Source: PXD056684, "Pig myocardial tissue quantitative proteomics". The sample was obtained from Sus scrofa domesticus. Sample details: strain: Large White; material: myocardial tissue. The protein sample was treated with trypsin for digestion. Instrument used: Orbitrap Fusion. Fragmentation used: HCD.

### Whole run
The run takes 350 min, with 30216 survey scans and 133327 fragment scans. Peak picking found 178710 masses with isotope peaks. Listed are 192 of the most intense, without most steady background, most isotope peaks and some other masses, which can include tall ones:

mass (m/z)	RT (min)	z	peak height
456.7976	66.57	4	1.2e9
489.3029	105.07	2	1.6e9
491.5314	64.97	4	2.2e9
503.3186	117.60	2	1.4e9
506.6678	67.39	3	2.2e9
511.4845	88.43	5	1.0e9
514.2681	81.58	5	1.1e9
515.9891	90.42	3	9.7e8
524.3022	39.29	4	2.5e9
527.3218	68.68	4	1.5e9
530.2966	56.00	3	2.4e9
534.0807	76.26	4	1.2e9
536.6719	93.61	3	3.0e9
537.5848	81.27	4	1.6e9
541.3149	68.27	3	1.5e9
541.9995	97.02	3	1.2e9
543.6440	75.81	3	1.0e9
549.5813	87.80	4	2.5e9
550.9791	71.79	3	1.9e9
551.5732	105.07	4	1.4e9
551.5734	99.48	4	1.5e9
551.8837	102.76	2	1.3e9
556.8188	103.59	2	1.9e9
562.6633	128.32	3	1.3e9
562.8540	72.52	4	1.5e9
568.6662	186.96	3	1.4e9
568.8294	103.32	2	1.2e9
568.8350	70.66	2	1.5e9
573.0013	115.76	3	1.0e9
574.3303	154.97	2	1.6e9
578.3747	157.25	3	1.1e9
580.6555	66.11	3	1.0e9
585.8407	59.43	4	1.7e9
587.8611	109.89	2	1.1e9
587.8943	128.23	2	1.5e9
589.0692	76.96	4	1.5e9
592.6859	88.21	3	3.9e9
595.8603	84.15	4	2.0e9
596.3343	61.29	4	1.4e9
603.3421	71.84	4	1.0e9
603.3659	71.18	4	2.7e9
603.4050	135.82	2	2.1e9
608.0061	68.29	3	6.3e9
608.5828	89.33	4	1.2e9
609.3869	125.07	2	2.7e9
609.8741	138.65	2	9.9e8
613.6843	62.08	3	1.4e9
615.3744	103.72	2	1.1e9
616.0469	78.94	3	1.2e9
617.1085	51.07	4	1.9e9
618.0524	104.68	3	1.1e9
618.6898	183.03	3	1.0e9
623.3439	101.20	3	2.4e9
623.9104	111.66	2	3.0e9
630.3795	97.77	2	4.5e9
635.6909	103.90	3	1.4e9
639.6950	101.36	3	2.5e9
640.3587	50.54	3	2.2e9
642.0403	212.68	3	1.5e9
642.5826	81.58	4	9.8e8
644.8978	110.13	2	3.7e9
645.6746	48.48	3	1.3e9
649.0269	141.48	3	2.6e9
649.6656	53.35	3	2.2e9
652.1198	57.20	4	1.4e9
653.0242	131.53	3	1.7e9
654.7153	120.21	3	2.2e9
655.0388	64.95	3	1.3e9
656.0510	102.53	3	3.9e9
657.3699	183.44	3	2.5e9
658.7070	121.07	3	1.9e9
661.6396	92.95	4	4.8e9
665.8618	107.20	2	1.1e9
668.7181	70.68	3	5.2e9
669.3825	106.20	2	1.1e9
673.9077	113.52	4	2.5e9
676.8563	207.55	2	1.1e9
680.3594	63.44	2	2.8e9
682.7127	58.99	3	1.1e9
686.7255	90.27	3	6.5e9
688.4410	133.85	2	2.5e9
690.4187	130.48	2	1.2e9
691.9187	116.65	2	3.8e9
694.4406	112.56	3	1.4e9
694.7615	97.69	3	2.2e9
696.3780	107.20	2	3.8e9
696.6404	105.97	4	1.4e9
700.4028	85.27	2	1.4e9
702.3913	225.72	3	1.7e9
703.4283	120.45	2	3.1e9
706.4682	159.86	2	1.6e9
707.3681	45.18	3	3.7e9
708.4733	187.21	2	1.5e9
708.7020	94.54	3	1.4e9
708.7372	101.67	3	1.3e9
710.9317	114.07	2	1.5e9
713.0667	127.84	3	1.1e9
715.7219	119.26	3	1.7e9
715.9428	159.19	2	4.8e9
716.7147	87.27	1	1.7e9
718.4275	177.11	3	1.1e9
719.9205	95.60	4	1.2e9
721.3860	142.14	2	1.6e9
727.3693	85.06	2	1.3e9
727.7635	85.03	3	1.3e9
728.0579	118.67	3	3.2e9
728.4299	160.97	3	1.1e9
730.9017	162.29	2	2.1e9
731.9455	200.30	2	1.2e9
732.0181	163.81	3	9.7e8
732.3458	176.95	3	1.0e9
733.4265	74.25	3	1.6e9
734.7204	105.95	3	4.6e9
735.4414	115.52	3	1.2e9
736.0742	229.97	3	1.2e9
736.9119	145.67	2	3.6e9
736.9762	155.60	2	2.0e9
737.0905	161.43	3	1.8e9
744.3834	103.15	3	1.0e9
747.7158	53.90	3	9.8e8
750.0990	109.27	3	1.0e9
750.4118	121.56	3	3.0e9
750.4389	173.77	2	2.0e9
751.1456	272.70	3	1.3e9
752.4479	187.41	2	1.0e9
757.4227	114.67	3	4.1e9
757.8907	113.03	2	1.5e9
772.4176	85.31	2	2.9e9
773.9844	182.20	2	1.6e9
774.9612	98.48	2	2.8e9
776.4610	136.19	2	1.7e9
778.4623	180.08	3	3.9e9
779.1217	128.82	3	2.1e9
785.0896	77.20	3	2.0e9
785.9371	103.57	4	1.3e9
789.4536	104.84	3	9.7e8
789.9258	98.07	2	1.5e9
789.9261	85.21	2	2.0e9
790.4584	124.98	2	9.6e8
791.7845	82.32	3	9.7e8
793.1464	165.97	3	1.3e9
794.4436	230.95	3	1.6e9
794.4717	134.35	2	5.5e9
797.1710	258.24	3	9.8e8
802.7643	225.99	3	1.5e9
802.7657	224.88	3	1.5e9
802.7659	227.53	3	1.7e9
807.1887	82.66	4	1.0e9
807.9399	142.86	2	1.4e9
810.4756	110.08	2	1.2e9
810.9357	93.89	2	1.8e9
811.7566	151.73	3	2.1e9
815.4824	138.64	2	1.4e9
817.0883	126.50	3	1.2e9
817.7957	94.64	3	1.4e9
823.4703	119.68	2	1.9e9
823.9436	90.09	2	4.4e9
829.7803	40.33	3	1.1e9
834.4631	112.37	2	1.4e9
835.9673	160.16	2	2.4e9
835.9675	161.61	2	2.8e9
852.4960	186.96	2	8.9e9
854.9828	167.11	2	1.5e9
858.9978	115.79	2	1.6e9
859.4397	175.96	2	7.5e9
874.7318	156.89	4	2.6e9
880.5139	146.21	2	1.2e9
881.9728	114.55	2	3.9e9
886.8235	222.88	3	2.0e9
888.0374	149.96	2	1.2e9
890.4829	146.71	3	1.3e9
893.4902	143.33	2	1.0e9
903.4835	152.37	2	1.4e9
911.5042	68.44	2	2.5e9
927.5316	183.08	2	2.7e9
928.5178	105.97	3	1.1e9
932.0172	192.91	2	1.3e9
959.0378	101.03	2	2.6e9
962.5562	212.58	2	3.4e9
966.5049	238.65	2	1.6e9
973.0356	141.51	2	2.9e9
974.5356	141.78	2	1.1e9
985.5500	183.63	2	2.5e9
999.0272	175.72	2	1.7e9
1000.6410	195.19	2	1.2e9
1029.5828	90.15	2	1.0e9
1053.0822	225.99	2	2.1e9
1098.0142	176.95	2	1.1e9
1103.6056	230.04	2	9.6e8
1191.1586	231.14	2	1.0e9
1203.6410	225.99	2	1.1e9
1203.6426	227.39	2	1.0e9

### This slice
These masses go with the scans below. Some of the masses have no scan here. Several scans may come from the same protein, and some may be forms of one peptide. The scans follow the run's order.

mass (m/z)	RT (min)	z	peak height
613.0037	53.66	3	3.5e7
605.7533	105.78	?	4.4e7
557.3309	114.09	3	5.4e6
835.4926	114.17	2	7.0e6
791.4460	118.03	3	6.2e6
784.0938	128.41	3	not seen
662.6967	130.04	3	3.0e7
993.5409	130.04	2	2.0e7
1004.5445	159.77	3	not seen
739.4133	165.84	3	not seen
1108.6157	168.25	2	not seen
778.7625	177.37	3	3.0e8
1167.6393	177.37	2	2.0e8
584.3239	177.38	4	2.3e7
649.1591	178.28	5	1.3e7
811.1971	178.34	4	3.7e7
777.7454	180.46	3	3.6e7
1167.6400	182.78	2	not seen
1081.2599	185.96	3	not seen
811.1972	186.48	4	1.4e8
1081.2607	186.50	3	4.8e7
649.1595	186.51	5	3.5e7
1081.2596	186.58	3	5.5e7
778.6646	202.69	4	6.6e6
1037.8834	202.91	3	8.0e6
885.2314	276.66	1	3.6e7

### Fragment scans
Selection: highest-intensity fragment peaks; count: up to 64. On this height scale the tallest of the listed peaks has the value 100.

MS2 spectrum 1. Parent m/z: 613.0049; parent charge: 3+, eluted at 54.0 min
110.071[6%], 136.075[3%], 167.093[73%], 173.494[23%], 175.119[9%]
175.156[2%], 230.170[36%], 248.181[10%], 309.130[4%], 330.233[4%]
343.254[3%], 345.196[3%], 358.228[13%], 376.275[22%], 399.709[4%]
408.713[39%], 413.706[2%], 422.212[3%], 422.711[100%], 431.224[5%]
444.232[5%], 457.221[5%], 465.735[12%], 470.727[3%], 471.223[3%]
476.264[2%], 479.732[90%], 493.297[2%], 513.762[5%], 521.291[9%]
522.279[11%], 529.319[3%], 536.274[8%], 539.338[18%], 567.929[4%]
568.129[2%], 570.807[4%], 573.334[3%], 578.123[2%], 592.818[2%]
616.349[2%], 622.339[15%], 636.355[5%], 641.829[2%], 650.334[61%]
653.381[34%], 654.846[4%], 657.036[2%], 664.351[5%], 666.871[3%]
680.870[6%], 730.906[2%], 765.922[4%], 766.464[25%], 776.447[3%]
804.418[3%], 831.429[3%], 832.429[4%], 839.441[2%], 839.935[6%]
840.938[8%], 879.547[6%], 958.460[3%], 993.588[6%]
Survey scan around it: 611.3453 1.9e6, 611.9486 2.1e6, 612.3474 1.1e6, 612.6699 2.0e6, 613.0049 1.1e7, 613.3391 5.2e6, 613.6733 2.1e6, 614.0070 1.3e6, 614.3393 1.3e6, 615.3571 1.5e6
Peptide: [TMT6plex]-QYEH[Carbamidomethyl]NIINYK[TMT6plex]
Est. probability: 75%
Interpreted peaks:
ion	m/z
b4++	422.711
b5++	479.732
b3+	650.334
tag ion	230.170
y3+	653.381
y4+	766.464
y1+	376.275
y2+	539.338
a3+	622.339
b1+	358.228
b2+	521.291
b6++	536.274
imm(H)	110.071
y5+	879.547
y6+	993.588
y3-NH3+	636.355
internal H[Carbamidomethyl]N	309.130
a1+	330.233
internal H[Carbamidomethyl]NI	422.212
imm(Y)	136.075
b5+	958.460
b5-H2O++	470.727
b5-NH3++	471.223
b7++	592.818
b4-H2O++	413.706
a2+	493.297

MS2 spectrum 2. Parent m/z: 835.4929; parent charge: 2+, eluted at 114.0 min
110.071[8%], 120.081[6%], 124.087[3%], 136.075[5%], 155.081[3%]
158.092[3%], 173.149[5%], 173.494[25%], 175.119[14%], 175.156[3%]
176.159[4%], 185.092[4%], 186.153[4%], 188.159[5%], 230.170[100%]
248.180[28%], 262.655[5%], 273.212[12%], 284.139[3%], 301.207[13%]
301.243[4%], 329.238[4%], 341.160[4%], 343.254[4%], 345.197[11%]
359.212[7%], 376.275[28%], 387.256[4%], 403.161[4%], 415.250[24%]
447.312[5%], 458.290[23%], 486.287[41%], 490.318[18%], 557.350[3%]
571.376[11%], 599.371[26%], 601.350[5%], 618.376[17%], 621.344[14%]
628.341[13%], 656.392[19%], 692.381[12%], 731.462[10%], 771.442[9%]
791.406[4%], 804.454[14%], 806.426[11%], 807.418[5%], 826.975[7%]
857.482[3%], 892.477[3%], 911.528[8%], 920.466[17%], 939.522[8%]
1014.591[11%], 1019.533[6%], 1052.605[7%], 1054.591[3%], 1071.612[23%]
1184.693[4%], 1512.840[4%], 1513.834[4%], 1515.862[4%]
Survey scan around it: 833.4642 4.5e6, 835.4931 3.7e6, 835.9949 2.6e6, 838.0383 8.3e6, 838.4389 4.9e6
Peptide: [TMT6plex]-ANAIGPWIQNK[TMT6plex]
Est. probability: 99%
Interpreted peaks:
ion	m/z
tag ion	230.170
b3+	486.287
y1+	376.275
b4+	599.371
b2+	415.250
y7+	1071.612
a3+	458.290
b5+	656.392
y2+	490.318
y3+	618.376
b1+	301.207
a1+	273.212
y6+	1014.591
a4+	571.376
y4+	731.462
a7+	911.528
b7+	939.522
b8+	1052.605
parent-NH3++	826.975
y3-NH3+	601.350
a2+	387.256
internal GPW	341.160
y8+	1184.693
internal PW	284.139
y7-NH3+	1054.591
internal GP	155.081

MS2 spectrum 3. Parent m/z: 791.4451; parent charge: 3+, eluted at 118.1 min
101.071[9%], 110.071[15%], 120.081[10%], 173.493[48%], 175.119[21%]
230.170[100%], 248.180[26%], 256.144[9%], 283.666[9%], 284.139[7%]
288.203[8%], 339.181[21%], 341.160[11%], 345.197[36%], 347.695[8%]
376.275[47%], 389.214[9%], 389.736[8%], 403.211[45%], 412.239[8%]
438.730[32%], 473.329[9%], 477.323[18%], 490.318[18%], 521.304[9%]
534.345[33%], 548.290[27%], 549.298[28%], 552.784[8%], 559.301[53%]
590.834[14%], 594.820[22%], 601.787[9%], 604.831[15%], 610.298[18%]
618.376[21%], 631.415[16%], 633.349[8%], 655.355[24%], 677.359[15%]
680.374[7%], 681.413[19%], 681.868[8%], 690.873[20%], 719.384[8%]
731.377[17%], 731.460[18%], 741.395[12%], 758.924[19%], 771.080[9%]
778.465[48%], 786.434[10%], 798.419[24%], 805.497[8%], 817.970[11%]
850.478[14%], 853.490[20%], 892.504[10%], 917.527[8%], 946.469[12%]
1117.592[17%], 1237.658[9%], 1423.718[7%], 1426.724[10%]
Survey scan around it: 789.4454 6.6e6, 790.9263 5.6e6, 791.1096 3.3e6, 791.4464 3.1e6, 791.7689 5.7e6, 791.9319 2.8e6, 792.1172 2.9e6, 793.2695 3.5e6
Peptide: [TMT6plex]-RQFAAQAN[Deamidated]AIGPWIQNK[TMT6plex]
Est. probability: 35%
Interpreted peaks:
ion	m/z
tag ion	230.170
b8++	559.301
y1+	376.275
b9++	594.820
y3+	618.376
y4+	731.460
y2+	490.318
b8+	1117.592
internal GPW	341.160
imm(F)	120.081
imm(Q)	101.071

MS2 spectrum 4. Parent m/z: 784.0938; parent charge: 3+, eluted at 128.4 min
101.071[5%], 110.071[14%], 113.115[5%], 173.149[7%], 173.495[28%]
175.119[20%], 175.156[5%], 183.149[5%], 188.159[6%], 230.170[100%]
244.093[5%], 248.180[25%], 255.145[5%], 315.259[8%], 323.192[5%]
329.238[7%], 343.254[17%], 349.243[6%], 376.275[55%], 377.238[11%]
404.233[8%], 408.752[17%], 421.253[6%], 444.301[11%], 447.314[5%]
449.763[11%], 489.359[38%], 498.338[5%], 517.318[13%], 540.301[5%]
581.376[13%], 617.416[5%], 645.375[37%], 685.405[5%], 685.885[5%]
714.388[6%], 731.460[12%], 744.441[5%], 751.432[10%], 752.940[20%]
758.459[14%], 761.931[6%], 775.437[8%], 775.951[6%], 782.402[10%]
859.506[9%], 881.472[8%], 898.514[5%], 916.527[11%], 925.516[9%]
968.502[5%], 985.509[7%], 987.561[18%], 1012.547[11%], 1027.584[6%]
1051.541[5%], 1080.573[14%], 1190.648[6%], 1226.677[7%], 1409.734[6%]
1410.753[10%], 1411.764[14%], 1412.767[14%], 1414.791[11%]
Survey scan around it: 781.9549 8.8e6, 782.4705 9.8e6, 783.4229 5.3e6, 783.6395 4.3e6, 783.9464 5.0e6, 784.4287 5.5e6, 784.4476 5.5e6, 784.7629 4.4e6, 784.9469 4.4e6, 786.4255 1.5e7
Peptide: [TMT6plex]-SSIQITGALEDQM[Oxidation]NQLK[TMT6plex]
Est. probability: 99%
Interpreted peaks:
ion	m/z
tag ion	230.170
y1+	376.275
y2+	489.359
b4+	645.375
b8+	987.561
b5+	758.459
b3+	517.318
y4+	731.460
b7+	916.527
b6+	859.506
b2+	404.233
y3+	617.416
b7-H2O+	898.514
imm(Q)	101.071
Probable co-eluting peptide: [TMT6plex]-LTISGTYDLK[TMT6plex] [z=2] - b2+ 444.301, y6+ 925.516, y7+ 1012.547, b8+ 1080.573, y9+ 1226.677

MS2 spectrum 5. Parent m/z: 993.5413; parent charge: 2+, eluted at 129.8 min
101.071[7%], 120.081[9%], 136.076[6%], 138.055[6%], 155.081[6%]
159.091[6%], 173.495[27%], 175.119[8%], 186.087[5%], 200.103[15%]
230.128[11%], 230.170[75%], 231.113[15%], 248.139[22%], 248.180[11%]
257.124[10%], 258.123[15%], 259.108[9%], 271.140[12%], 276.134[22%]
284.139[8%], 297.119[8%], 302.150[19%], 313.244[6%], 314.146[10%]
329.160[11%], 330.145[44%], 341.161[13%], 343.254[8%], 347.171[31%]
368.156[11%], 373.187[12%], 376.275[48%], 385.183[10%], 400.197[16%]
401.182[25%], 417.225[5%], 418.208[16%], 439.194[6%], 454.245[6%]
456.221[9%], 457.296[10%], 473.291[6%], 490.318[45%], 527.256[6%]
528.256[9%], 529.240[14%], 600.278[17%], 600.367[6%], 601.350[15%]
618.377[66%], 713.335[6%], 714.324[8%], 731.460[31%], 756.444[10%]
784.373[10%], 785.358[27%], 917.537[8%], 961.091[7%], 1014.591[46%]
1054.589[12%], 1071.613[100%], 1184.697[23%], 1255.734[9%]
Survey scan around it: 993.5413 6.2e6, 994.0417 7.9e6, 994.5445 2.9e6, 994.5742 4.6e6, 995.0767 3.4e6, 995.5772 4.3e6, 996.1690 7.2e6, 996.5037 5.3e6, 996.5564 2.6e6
Against scan 2, the neutral mass is about 316.10 Da heavier. Shared peaks include scan 2's y1+, y2+, y3+, y4+, y6+, y7+ and y8+.
Peptide: QFAAQANAIGPWIQNK[TMT6plex]
Est. probability: 99%
Interpreted peaks:
ion	m/z
y7+	1071.613
tag ion	230.170
y3+	618.377
y1+	376.275
y6+	1014.591
y2+	490.318
b3-NH3+	330.145
y4+	731.460
b3+	347.171
b8-NH3+	785.358
b4-NH3+	401.182
y8+	1184.697
a2+	248.139
b2+	276.134
b6-NH3+	600.278
b4+	418.208
b4-H2O+	400.197
y3-NH3+	601.350
internal AQ	200.103
b2-H2O+	258.123
b5-NH3+	529.240
internal GPW	341.161
internal AAQ	271.140
y7-NH3+	1054.589
b3-H2O+	329.160
internal ANA	257.124
internal QAN	314.146
internal AQAN	385.183
b8-H2O+	784.373
y9+	1255.734
b2-NH3+	259.108
b5-H2O+	528.256
imm(F)	120.081
internal PW	284.139
y5+	917.537
b7-NH3+	714.324
a1+	101.071
imm(W)	159.091
internal GP	155.081
b7-H2O+	713.335
internal IGPW	454.245
y2-NH3+	473.291
y3-H2O+	600.367
internal AN	186.087

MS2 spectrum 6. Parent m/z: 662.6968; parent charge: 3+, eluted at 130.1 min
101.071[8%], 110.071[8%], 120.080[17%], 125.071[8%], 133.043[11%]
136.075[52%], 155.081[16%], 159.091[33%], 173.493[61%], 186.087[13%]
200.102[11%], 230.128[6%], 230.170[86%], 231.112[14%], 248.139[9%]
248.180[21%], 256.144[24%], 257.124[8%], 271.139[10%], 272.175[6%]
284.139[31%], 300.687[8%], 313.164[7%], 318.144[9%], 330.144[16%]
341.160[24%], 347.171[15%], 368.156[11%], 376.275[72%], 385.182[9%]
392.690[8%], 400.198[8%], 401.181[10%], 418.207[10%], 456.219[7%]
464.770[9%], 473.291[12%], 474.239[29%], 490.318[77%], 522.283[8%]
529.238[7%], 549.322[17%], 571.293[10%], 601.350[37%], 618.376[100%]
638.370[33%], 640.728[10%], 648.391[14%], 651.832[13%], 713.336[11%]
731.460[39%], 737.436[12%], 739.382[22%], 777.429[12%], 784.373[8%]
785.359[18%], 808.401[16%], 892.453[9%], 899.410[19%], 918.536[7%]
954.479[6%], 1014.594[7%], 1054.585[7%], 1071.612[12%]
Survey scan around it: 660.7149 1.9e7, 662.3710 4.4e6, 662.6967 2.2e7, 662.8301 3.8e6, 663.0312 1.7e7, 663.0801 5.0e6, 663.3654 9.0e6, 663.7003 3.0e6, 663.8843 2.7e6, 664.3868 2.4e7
Same neutral mass as scan 5, in a different charge state and at about the same time. The peaks in common include that scan's b3+, b4+, y1+, y2+, y3+, y4+, y6+ and y7+.
Peptide: QFAAQANAIGPWIQNK[TMT6plex]
Est. probability: 99%
Interpreted peaks:
ion	m/z
y3+	618.376
tag ion	230.170
y2+	490.318
y1+	376.275
y4+	731.460
y3-NH3+	601.350
imm(W)	159.091
internal PW	284.139
internal PW-CO	256.144
internal GPW	341.160
b8-NH3+	785.359
imm(F)	120.080
internal GP	155.081
b3-NH3+	330.144
b3+	347.171
internal AN	186.087
y2-NH3+	473.291
y7+	1071.612
b7-H2O+	713.336
internal AQ	200.102
internal AAQ	271.139
b4-NH3+	401.181
b4+	418.207
internal AQAN	385.182
a2+	248.139
b8-H2O+	784.373
internal ANA	257.124
a1+	101.071
b4-H2O+	400.198
y7-NH3+	1054.585
y6+	1014.594
b5-NH3+	529.238
b10-H2O+	954.479

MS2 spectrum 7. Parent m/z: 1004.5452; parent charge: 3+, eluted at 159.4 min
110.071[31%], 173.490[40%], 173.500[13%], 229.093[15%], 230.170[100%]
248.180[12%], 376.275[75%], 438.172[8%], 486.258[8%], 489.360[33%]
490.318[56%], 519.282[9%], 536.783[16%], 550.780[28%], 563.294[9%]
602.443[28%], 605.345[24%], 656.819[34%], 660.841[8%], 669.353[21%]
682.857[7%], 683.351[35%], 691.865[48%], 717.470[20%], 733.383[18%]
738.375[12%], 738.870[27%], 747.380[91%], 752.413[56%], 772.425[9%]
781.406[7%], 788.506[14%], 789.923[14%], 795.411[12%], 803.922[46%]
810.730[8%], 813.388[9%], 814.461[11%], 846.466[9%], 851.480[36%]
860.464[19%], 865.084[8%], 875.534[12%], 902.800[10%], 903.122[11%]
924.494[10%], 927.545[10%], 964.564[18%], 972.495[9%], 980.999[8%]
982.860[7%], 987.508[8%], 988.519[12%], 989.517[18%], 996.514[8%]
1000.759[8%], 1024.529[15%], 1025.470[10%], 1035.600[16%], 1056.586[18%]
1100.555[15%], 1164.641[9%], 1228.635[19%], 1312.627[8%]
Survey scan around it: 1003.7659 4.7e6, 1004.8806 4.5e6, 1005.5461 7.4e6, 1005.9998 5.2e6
Peptide: NNIDK[TMT6plex]LEGDHQLIQEALVFDNK[TMT6plex]
Est. probability: 99%
Interpreted peaks:
ion	m/z
tag ion	230.170
b11++	747.380
y1+	376.275
y4+	752.413
y2+	490.318
b12++	803.922
y5+	851.480
b10++	683.351
imm(H)	110.071
b11-NH3++	738.870
y3+	605.345
b9+	1228.635
b13++	860.464
y6+	964.564
b7+	1056.586
y7+	1035.600
b2+	229.093
b16++	1024.529
b11-H2O++	738.375
b12-NH3++	795.411
b5+	814.461
b6+	927.545
b14++	924.494
y8+	1164.641
internal GDHQ	438.172

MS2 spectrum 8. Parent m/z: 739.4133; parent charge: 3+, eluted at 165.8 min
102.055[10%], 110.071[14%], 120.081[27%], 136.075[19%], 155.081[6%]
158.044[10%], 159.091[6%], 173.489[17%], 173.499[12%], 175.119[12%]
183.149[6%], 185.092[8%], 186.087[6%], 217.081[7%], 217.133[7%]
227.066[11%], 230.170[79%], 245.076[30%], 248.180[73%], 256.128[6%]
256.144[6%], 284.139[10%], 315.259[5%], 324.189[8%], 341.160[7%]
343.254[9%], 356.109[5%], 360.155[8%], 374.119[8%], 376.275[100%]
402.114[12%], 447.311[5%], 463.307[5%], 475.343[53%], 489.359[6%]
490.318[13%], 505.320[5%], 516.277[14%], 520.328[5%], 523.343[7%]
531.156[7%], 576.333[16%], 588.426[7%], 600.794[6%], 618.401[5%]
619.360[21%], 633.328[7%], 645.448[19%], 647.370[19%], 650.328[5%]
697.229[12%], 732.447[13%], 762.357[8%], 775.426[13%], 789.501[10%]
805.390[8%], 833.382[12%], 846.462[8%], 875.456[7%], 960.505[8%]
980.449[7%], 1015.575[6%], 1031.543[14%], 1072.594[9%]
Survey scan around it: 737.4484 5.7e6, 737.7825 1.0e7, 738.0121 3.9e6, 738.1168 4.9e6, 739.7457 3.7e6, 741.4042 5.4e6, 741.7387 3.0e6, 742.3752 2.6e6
Peptide: [TMT6plex]-QFAAQANAIGPWIQ[Deamidated]NK[TMT6plex]
Est. probability: 95%
Runners-up: [TMT6plex]-QFAAQANAIGPWIQN[Deamidated]K[TMT6plex] [5%]
Interpreted peaks for the first candidate:
ion	m/z
y1+	376.275
tag ion	230.170
imm(F)	120.081
y3+	619.360
b4+	647.370
b3+	576.333
b8+	1031.543
y2+	490.318
y4+	732.447
b5+	775.426
y7+	1072.594
b7+	960.505
b6+	846.462
internal GPW	341.160
imm(W)	159.091
y6+	1015.575

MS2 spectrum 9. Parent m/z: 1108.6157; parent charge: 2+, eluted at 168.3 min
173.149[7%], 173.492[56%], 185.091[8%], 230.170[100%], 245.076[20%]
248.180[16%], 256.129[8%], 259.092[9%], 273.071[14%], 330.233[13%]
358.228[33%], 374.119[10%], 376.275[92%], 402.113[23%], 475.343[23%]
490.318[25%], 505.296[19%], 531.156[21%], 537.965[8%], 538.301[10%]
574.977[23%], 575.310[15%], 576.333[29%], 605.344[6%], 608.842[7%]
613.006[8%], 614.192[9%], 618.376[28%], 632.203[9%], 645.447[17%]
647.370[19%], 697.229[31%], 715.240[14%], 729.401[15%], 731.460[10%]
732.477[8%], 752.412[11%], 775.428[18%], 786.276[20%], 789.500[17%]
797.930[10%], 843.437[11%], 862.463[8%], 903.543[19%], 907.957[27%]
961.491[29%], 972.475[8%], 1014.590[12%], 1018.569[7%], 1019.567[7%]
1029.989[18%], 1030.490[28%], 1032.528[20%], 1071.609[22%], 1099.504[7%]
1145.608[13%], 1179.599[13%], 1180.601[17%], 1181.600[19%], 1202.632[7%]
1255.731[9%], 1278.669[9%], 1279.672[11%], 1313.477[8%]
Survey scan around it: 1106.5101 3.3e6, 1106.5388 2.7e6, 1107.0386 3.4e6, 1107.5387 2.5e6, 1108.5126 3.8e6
Same neutral mass as scan 8, at another charge, but 2 min later. A modification may sit on another residue here, which would move the fragments between the two sites. Shared peaks include scan 8's b3+, b4+, b5+, y1+ and y2+.
Peptide: [TMT6plex]-QFAAQAN[Deamidated]AIGPWIQNK[TMT6plex]
Est. probability: 98%
Interpreted peaks:
ion	m/z
tag ion	230.170
y1+	376.275
b1+	358.228
b7+	961.491
b3+	576.333
y3+	618.376
y2+	490.318
y7+	1071.609
b8+	1032.528
b2+	505.296
b4+	647.370
b5+	775.428
a1+	330.233
b9+	1145.608
y6+	1014.590
y4+	731.460
y9+	1255.731
b10+	1202.632

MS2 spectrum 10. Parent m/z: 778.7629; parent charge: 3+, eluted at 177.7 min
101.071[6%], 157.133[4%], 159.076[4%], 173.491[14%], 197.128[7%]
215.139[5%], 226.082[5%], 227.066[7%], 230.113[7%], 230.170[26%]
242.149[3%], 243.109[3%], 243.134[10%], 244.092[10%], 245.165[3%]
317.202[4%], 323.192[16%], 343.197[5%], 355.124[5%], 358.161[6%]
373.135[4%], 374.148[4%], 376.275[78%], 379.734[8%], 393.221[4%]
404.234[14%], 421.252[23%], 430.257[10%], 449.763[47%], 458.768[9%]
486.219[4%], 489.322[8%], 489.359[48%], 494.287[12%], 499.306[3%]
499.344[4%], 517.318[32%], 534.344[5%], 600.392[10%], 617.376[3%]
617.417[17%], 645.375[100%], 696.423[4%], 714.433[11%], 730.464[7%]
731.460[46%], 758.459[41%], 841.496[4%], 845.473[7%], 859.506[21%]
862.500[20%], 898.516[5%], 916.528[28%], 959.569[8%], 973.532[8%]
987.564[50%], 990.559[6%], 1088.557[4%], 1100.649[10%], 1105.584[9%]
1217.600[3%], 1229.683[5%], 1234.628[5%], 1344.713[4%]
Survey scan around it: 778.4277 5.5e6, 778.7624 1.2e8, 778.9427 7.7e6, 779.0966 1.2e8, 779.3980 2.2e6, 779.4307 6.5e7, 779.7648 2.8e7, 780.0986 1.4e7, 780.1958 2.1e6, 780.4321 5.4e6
Against scan 4, this peptide measures about 15.99 Da lighter. The peaks in common include scan 4's b5+, b6+, b7+, b8+, y1+, y2+, y3+ and y4+.
Peptide: [TMT6plex]-SSIQITGALEDQMNQLK[TMT6plex]
Est. probability: 99%
Interpreted peaks:
ion	m/z
b4+	645.375
y1+	376.275
b8+	987.564
y2+	489.359
y4+	731.460
b5+	758.459
b3+	517.318
b7+	916.528
tag ion	230.170
b6+	859.506
y5+	862.500
y3+	617.417
b2+	404.234
y4-NH3+	714.433
internal DQ	244.092
b9+	1100.649
internal LE	243.134
y3-NH3+	600.392
y7+	1105.584
y6-NH3+	973.532
a8+	959.569
a3+	489.322
a5+	730.464
internal TGA	230.113
y5-NH3+	845.473
internal IT-H2O	197.128
y6+	990.559
internal LED	358.161
imm(Q)	101.071
b7-H2O+	898.516
b10+	1229.683
internal EDQ-H2O	355.124
internal IT	215.139
y8+	1234.628
internal QIT	343.197
b1+	317.202
internal TG	159.076
b6-H2O+	841.496
internal LEDQ	486.219
b11+	1344.713
internal EDQ	373.135
y7-NH3+	1088.557
internal QMN	374.148
internal IQ	242.149
internal NQ	243.109
y8-NH3+	1217.600
b3-H2O+	499.306

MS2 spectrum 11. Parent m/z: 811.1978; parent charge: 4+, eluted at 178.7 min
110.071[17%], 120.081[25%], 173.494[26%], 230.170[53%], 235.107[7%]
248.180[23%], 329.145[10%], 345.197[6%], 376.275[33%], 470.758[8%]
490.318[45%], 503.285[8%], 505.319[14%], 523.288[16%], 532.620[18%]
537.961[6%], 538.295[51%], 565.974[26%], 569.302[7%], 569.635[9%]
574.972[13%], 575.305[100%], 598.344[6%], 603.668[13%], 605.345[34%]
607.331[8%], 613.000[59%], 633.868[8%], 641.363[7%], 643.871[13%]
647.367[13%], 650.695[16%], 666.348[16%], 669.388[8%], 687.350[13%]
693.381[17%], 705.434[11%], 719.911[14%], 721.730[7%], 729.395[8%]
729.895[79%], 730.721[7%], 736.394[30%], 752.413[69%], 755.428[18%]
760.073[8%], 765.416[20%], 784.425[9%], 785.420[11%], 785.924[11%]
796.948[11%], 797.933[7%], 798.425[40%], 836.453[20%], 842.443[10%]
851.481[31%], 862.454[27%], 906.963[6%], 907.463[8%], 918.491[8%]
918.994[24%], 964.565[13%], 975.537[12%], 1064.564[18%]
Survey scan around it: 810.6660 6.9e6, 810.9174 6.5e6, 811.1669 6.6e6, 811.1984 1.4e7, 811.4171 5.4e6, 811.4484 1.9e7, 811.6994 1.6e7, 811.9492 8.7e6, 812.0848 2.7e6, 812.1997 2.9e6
Compared with scan 7, this peptide measures about 230.15 Da heavier. Recurring here: scan 7's y1+, y2+, y3+, y4+, y5+ and y6+. Shifted by that mass, divided by the ion's charge: scan 7's b10++ to 798.425, b11++ to 862.454, b12++ to 918.994, b13++ to 975.537.
Peptide: [TMT6plex]-N[Deamidated]NIDK[TMT6plex]LEGDHQLIQEALVFDNK[TMT6plex]
Est. probability: 95%
Interpreted peaks:
ion	m/z
b11+++	575.305
b9++	729.895
y4+	752.413
b12+++	613.000
tag ion	230.170
y2+	490.318
b10++	798.425
y3+	605.345
y1+	376.275
y5+	851.481
b15+++	736.394
b11++	862.454
imm(F)	120.081
b12++	918.994
b10+++	532.620
b14+++	693.381
imm(H)	110.071
b13+++	650.695
b7++	643.871
b4+	687.350
y6+	964.565
b13++	975.537
internal QEA	329.145
b16+++	760.073
b1+	345.197

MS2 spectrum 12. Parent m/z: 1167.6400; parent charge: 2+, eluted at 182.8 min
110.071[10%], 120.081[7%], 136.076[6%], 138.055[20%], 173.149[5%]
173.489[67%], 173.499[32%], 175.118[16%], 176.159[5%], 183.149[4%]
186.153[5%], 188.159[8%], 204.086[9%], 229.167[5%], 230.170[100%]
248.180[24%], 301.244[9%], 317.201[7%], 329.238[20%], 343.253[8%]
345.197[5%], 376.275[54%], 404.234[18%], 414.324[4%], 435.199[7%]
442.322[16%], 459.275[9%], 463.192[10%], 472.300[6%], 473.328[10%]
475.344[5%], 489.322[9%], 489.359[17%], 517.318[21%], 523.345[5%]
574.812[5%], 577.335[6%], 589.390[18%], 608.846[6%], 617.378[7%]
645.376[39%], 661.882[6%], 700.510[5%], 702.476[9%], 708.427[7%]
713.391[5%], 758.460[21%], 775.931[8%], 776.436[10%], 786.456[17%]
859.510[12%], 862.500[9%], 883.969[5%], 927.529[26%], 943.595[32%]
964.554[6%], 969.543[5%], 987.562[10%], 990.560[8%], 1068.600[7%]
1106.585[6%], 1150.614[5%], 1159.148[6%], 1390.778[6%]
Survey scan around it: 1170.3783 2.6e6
Same neutral mass as scan 10, at another charge, but 5 min later. Recurring here: scan 10's b4+, b5+, b6+, b8+, y1+, y2+, y5+ and y6+.
Peptide: [TMT6plex]-SSIQITGALEDQMNQLK[TMT6plex]
Est. probability: 99%
Interpreted peaks:
ion	m/z
tag ion	230.170
y1+	376.275
b4+	645.376
b3+	517.318
b5+	758.460
b2+	404.234
y2+	489.359
b6+	859.510
b8+	987.562
y5+	862.500
a3+	489.322
y6+	990.560
a4+	617.378
b1+	317.201

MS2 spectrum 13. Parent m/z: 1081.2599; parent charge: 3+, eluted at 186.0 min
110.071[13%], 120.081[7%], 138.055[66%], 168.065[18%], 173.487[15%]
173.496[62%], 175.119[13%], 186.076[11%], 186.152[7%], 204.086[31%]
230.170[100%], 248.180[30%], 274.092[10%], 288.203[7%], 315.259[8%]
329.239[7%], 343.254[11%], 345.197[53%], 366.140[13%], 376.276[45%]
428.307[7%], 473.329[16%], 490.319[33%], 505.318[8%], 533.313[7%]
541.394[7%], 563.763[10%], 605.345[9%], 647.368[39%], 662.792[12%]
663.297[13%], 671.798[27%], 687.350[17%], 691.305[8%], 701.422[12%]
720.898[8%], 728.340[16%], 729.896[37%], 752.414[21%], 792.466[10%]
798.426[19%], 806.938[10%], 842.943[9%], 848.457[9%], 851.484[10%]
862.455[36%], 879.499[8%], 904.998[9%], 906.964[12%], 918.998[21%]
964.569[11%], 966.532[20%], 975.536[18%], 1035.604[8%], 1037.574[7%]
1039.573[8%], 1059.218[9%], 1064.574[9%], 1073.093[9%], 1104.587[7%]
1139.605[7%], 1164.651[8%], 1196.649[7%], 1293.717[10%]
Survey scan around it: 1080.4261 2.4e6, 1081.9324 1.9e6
The same neutral mass as scan 11, at another charge, but 7 min later. Recurring here: scan 11's b12++, b13++, y1+, y2+, y3+, y4+, y5+ and y6+.
Peptide: [TMT6plex]-N[Deamidated]NIDK[TMT6plex]LEGDHQLIQEALVFDNK[TMT6plex]
Est. probability: 98%
Interpreted peaks:
ion	m/z
tag ion	230.170
b1+	345.197
y1+	376.276
b9++	729.896
b11++	862.455
y2+	490.319
y4+	752.414
b12++	918.998
b13-H2O++	966.532
b10++	798.426
b13++	975.536
b4+	687.350
imm(H)	110.071
y6+	964.569
y5+	851.484
y3+	605.345
b9-H2O++	720.898
b14++	1039.573
y8+	1164.651
y7+	1035.604
b16++	1139.605
imm(F)	120.081

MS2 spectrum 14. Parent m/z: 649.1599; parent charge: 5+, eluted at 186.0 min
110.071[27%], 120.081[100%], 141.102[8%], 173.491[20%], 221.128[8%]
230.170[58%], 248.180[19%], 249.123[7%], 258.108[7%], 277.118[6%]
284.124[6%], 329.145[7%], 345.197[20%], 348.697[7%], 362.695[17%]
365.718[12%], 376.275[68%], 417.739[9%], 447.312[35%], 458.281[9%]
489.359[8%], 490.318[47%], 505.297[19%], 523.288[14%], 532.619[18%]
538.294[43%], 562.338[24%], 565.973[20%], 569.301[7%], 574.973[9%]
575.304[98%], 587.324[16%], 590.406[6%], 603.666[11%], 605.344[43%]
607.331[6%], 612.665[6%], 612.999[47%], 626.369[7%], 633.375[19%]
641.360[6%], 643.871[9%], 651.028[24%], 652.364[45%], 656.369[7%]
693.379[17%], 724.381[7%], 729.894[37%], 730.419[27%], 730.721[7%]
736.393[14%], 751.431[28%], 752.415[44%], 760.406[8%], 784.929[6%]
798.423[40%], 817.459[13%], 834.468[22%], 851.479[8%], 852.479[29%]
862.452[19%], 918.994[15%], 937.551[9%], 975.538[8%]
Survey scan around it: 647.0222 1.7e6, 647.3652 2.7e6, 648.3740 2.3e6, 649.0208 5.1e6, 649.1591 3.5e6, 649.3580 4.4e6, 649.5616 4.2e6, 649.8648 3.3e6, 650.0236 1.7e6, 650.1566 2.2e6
Same neutral mass as scan 11, in a different charge state, but 7 min later. Shared peaks include that scan's b13++, b14+++, b15+++, y1+, y2+, y3+, y4+ and y5+.
Peptide: [TMT6plex]-N[Deamidated]NIDK[TMT6plex]LEGDHQLIQEALVFDNK[TMT6plex]
Est. probability: 95%
Interpreted peaks:
ion	m/z
imm(F)	120.081
b11+++	575.304
y1+	376.275
tag ion	230.170
y2+	490.318
b12+++	612.999
y4+	752.415
y3+	605.344
b10++	798.423
b9++	729.894
y18+++	852.479
y11-NH3++	751.431
imm(H)	110.071
b1+	345.197
b11++	862.452
b10+++	532.619
b14+++	693.379
b12++	918.994
b15+++	736.393
b7++	643.871
y5+	851.479
b13++	975.538
internal QE	258.108
internal QEA	329.145

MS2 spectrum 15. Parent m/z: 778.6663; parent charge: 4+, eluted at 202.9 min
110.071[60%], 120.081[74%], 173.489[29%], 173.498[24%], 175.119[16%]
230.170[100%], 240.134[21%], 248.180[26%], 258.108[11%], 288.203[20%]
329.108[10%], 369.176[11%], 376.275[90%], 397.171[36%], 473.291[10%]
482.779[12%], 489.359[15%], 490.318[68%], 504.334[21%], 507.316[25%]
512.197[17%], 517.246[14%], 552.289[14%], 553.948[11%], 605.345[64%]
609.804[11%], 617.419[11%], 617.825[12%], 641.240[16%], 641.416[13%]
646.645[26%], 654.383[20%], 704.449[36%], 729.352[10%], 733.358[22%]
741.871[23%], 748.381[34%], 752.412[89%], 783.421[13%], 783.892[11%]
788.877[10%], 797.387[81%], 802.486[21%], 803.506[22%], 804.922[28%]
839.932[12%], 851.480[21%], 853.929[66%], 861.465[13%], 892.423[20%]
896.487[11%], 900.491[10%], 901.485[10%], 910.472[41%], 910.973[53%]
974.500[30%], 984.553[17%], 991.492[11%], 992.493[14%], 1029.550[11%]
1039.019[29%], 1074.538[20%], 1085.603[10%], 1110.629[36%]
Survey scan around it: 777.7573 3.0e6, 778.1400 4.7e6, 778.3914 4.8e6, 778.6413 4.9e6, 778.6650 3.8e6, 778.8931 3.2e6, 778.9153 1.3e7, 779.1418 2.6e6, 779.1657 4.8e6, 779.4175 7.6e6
Relative to scan 7, this peptide measures about 100.02 Da heavier. Shared peaks include scan 7's y1+, y2+, y3+, y4+ and y5+. Moved by the same mass, divided by the ion's charge: scan 7's b10++ to 733.358, b11++ to 797.387, b12++ to 853.929, b13++ to 910.472, b14++ to 974.500.
Peptide: [TMT6plex]-NNIDK[Succinyl]LEGDHQLIQEALVFDNK[TMT6plex]
Est. probability: 65%
Interpreted peaks:
ion	m/z
tag ion	230.170
y1+	376.275
y4+	752.412
b11++	797.387
imm(F)	120.081
y2+	490.318
b12++	853.929
y3+	605.345
imm(H)	110.071
b13++ M+1	910.973
b13++	910.472
b14++	974.500
b15++	1039.019
b10++	733.358
y5+	851.480
b16++	1074.538
internal QE	258.108
y2-NH3+	473.291
b11-NH3++	788.877

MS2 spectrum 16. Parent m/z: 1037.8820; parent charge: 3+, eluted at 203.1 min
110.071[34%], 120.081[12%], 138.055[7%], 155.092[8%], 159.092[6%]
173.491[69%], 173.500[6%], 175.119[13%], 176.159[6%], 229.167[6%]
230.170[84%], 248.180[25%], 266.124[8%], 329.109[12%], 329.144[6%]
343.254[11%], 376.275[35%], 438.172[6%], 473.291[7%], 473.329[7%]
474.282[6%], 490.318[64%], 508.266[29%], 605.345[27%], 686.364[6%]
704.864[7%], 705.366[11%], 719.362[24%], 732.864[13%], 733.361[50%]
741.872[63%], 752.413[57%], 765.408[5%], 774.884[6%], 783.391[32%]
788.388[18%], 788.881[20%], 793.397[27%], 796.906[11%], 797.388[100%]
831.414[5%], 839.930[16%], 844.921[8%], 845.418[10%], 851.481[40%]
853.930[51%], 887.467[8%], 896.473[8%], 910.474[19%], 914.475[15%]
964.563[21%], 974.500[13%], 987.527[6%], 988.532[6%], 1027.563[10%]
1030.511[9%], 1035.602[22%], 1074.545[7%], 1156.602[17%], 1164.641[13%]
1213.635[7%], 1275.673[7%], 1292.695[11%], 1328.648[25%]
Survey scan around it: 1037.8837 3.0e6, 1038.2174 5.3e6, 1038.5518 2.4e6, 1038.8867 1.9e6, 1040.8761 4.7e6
Relative to scan 7, this peptide measures about 100.01 Da heavier. The peaks in common include that scan's y1+, y2+, y3+, y4+, y5+, y6+, y7+ and y8+. Moved by the same mass, divided by the ion's charge: that scan's b5+ to 914.475, b6+ to 1027.563, b7+ to 1156.602, b9+ to 1328.648, b10++ to 733.361.
Peptide: [TMT6plex]-NNIDK[Succinyl]LEGDHQLIQEALVFDNK[TMT6plex]
Est. probability: 90%
Interpreted peaks:
ion	m/z
b11++	797.388
tag ion	230.170
y2+	490.318
y4+	752.413
b12++	853.930
b10++	733.361
y5+	851.481
y1+	376.275
imm(H)	110.071
y3+	605.345
b9+	1328.648
y7+	1035.602
y6+	964.563
b11-NH3++	788.881
b13++	910.474
b11-H2O++	788.388
b7+	1156.602
b5+	914.475
b14++	974.500
y8+	1164.641
imm(F)	120.081
y9+	1292.695
b6+	1027.563
b12-NH3++	845.418
b15-NH3++	1030.511
internal HQ	266.124
b5-H2O+	896.473
b12-H2O++	844.921
y9-NH3+	1275.673
y2-NH3+	473.291
b16++	1074.545
b8+	1213.635
internal QEA	329.144
internal GDHQ	438.172
b4+	686.364

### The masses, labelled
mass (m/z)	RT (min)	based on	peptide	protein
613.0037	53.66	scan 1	[TMT6plex]-QYEH[Carbamidomethyl]NIINYK[TMT6plex] (uncertain)	ACTN2, if the peptide is right
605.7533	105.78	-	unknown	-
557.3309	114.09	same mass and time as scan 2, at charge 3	[TMT6plex]-ANAIGPWIQNK[TMT6plex]	ACTN2
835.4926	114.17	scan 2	[TMT6plex]-ANAIGPWIQNK[TMT6plex]	ACTN2
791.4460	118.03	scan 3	[TMT6plex]-RQFAAQAN[Deamidated]AIGPWIQNK[TMT6plex] (only a guess)	ACTN2, if the peptide is right
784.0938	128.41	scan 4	[TMT6plex]-SSIQITGALEDQM[Oxidation]NQLK[TMT6plex]	ACTN2
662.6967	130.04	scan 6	QFAAQANAIGPWIQNK[TMT6plex]	ACTN2
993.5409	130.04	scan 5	QFAAQANAIGPWIQNK[TMT6plex]	ACTN2
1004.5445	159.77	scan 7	NNIDK[TMT6plex]LEGDHQLIQEALVFDNK[TMT6plex]	ACTN2
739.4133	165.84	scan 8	[TMT6plex]-QFAAQANAIGPWIQ[Deamidated]NK[TMT6plex] (site uncertain)	ACTN2
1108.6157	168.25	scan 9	[TMT6plex]-QFAAQAN[Deamidated]AIGPWIQNK[TMT6plex]	ACTN2
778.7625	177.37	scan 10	[TMT6plex]-SSIQITGALEDQMNQLK[TMT6plex]	ACTN2
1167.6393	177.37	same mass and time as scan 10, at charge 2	[TMT6plex]-SSIQITGALEDQMNQLK[TMT6plex]	ACTN2
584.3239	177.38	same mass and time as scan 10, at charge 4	[TMT6plex]-SSIQITGALEDQMNQLK[TMT6plex]	ACTN2
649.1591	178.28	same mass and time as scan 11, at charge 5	[TMT6plex]-N[Deamidated]NIDK[TMT6plex]LEGDHQLIQEALVFDNK[TMT6plex]	ACTN2
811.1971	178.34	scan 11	[TMT6plex]-N[Deamidated]NIDK[TMT6plex]LEGDHQLIQEALVFDNK[TMT6plex]	ACTN2
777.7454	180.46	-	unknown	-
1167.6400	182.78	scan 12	[TMT6plex]-SSIQITGALEDQMNQLK[TMT6plex]	ACTN2
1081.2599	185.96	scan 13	[TMT6plex]-N[Deamidated]NIDK[TMT6plex]LEGDHQLIQEALVFDNK[TMT6plex]	ACTN2
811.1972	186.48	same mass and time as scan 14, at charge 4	[TMT6plex]-N[Deamidated]NIDK[TMT6plex]LEGDHQLIQEALVFDNK[TMT6plex]	ACTN2
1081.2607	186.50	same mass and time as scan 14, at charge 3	[TMT6plex]-N[Deamidated]NIDK[TMT6plex]LEGDHQLIQEALVFDNK[TMT6plex]	ACTN2
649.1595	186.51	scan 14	[TMT6plex]-N[Deamidated]NIDK[TMT6plex]LEGDHQLIQEALVFDNK[TMT6plex]	ACTN2
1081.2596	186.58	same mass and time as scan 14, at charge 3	[TMT6plex]-N[Deamidated]NIDK[TMT6plex]LEGDHQLIQEALVFDNK[TMT6plex]	ACTN2
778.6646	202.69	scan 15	[TMT6plex]-NNIDK[Succinyl]LEGDHQLIQEALVFDNK[TMT6plex] (uncertain)	ACTN2, if the peptide is right
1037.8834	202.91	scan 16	[TMT6plex]-NNIDK[Succinyl]LEGDHQLIQEALVFDNK[TMT6plex]	ACTN2
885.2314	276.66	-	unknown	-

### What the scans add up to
- Scans 2, 4, 5, 6, 7, 8, 9, 10, 11, 12, 13, 14 and 16: 4 peptides of F-actin cross-linking protein (ACTN2, F1RHL9). These scans cover residues 641-656, 663-679 and 690-711 of its 894 residues. Scans 1, 3 and 15 may belong here too.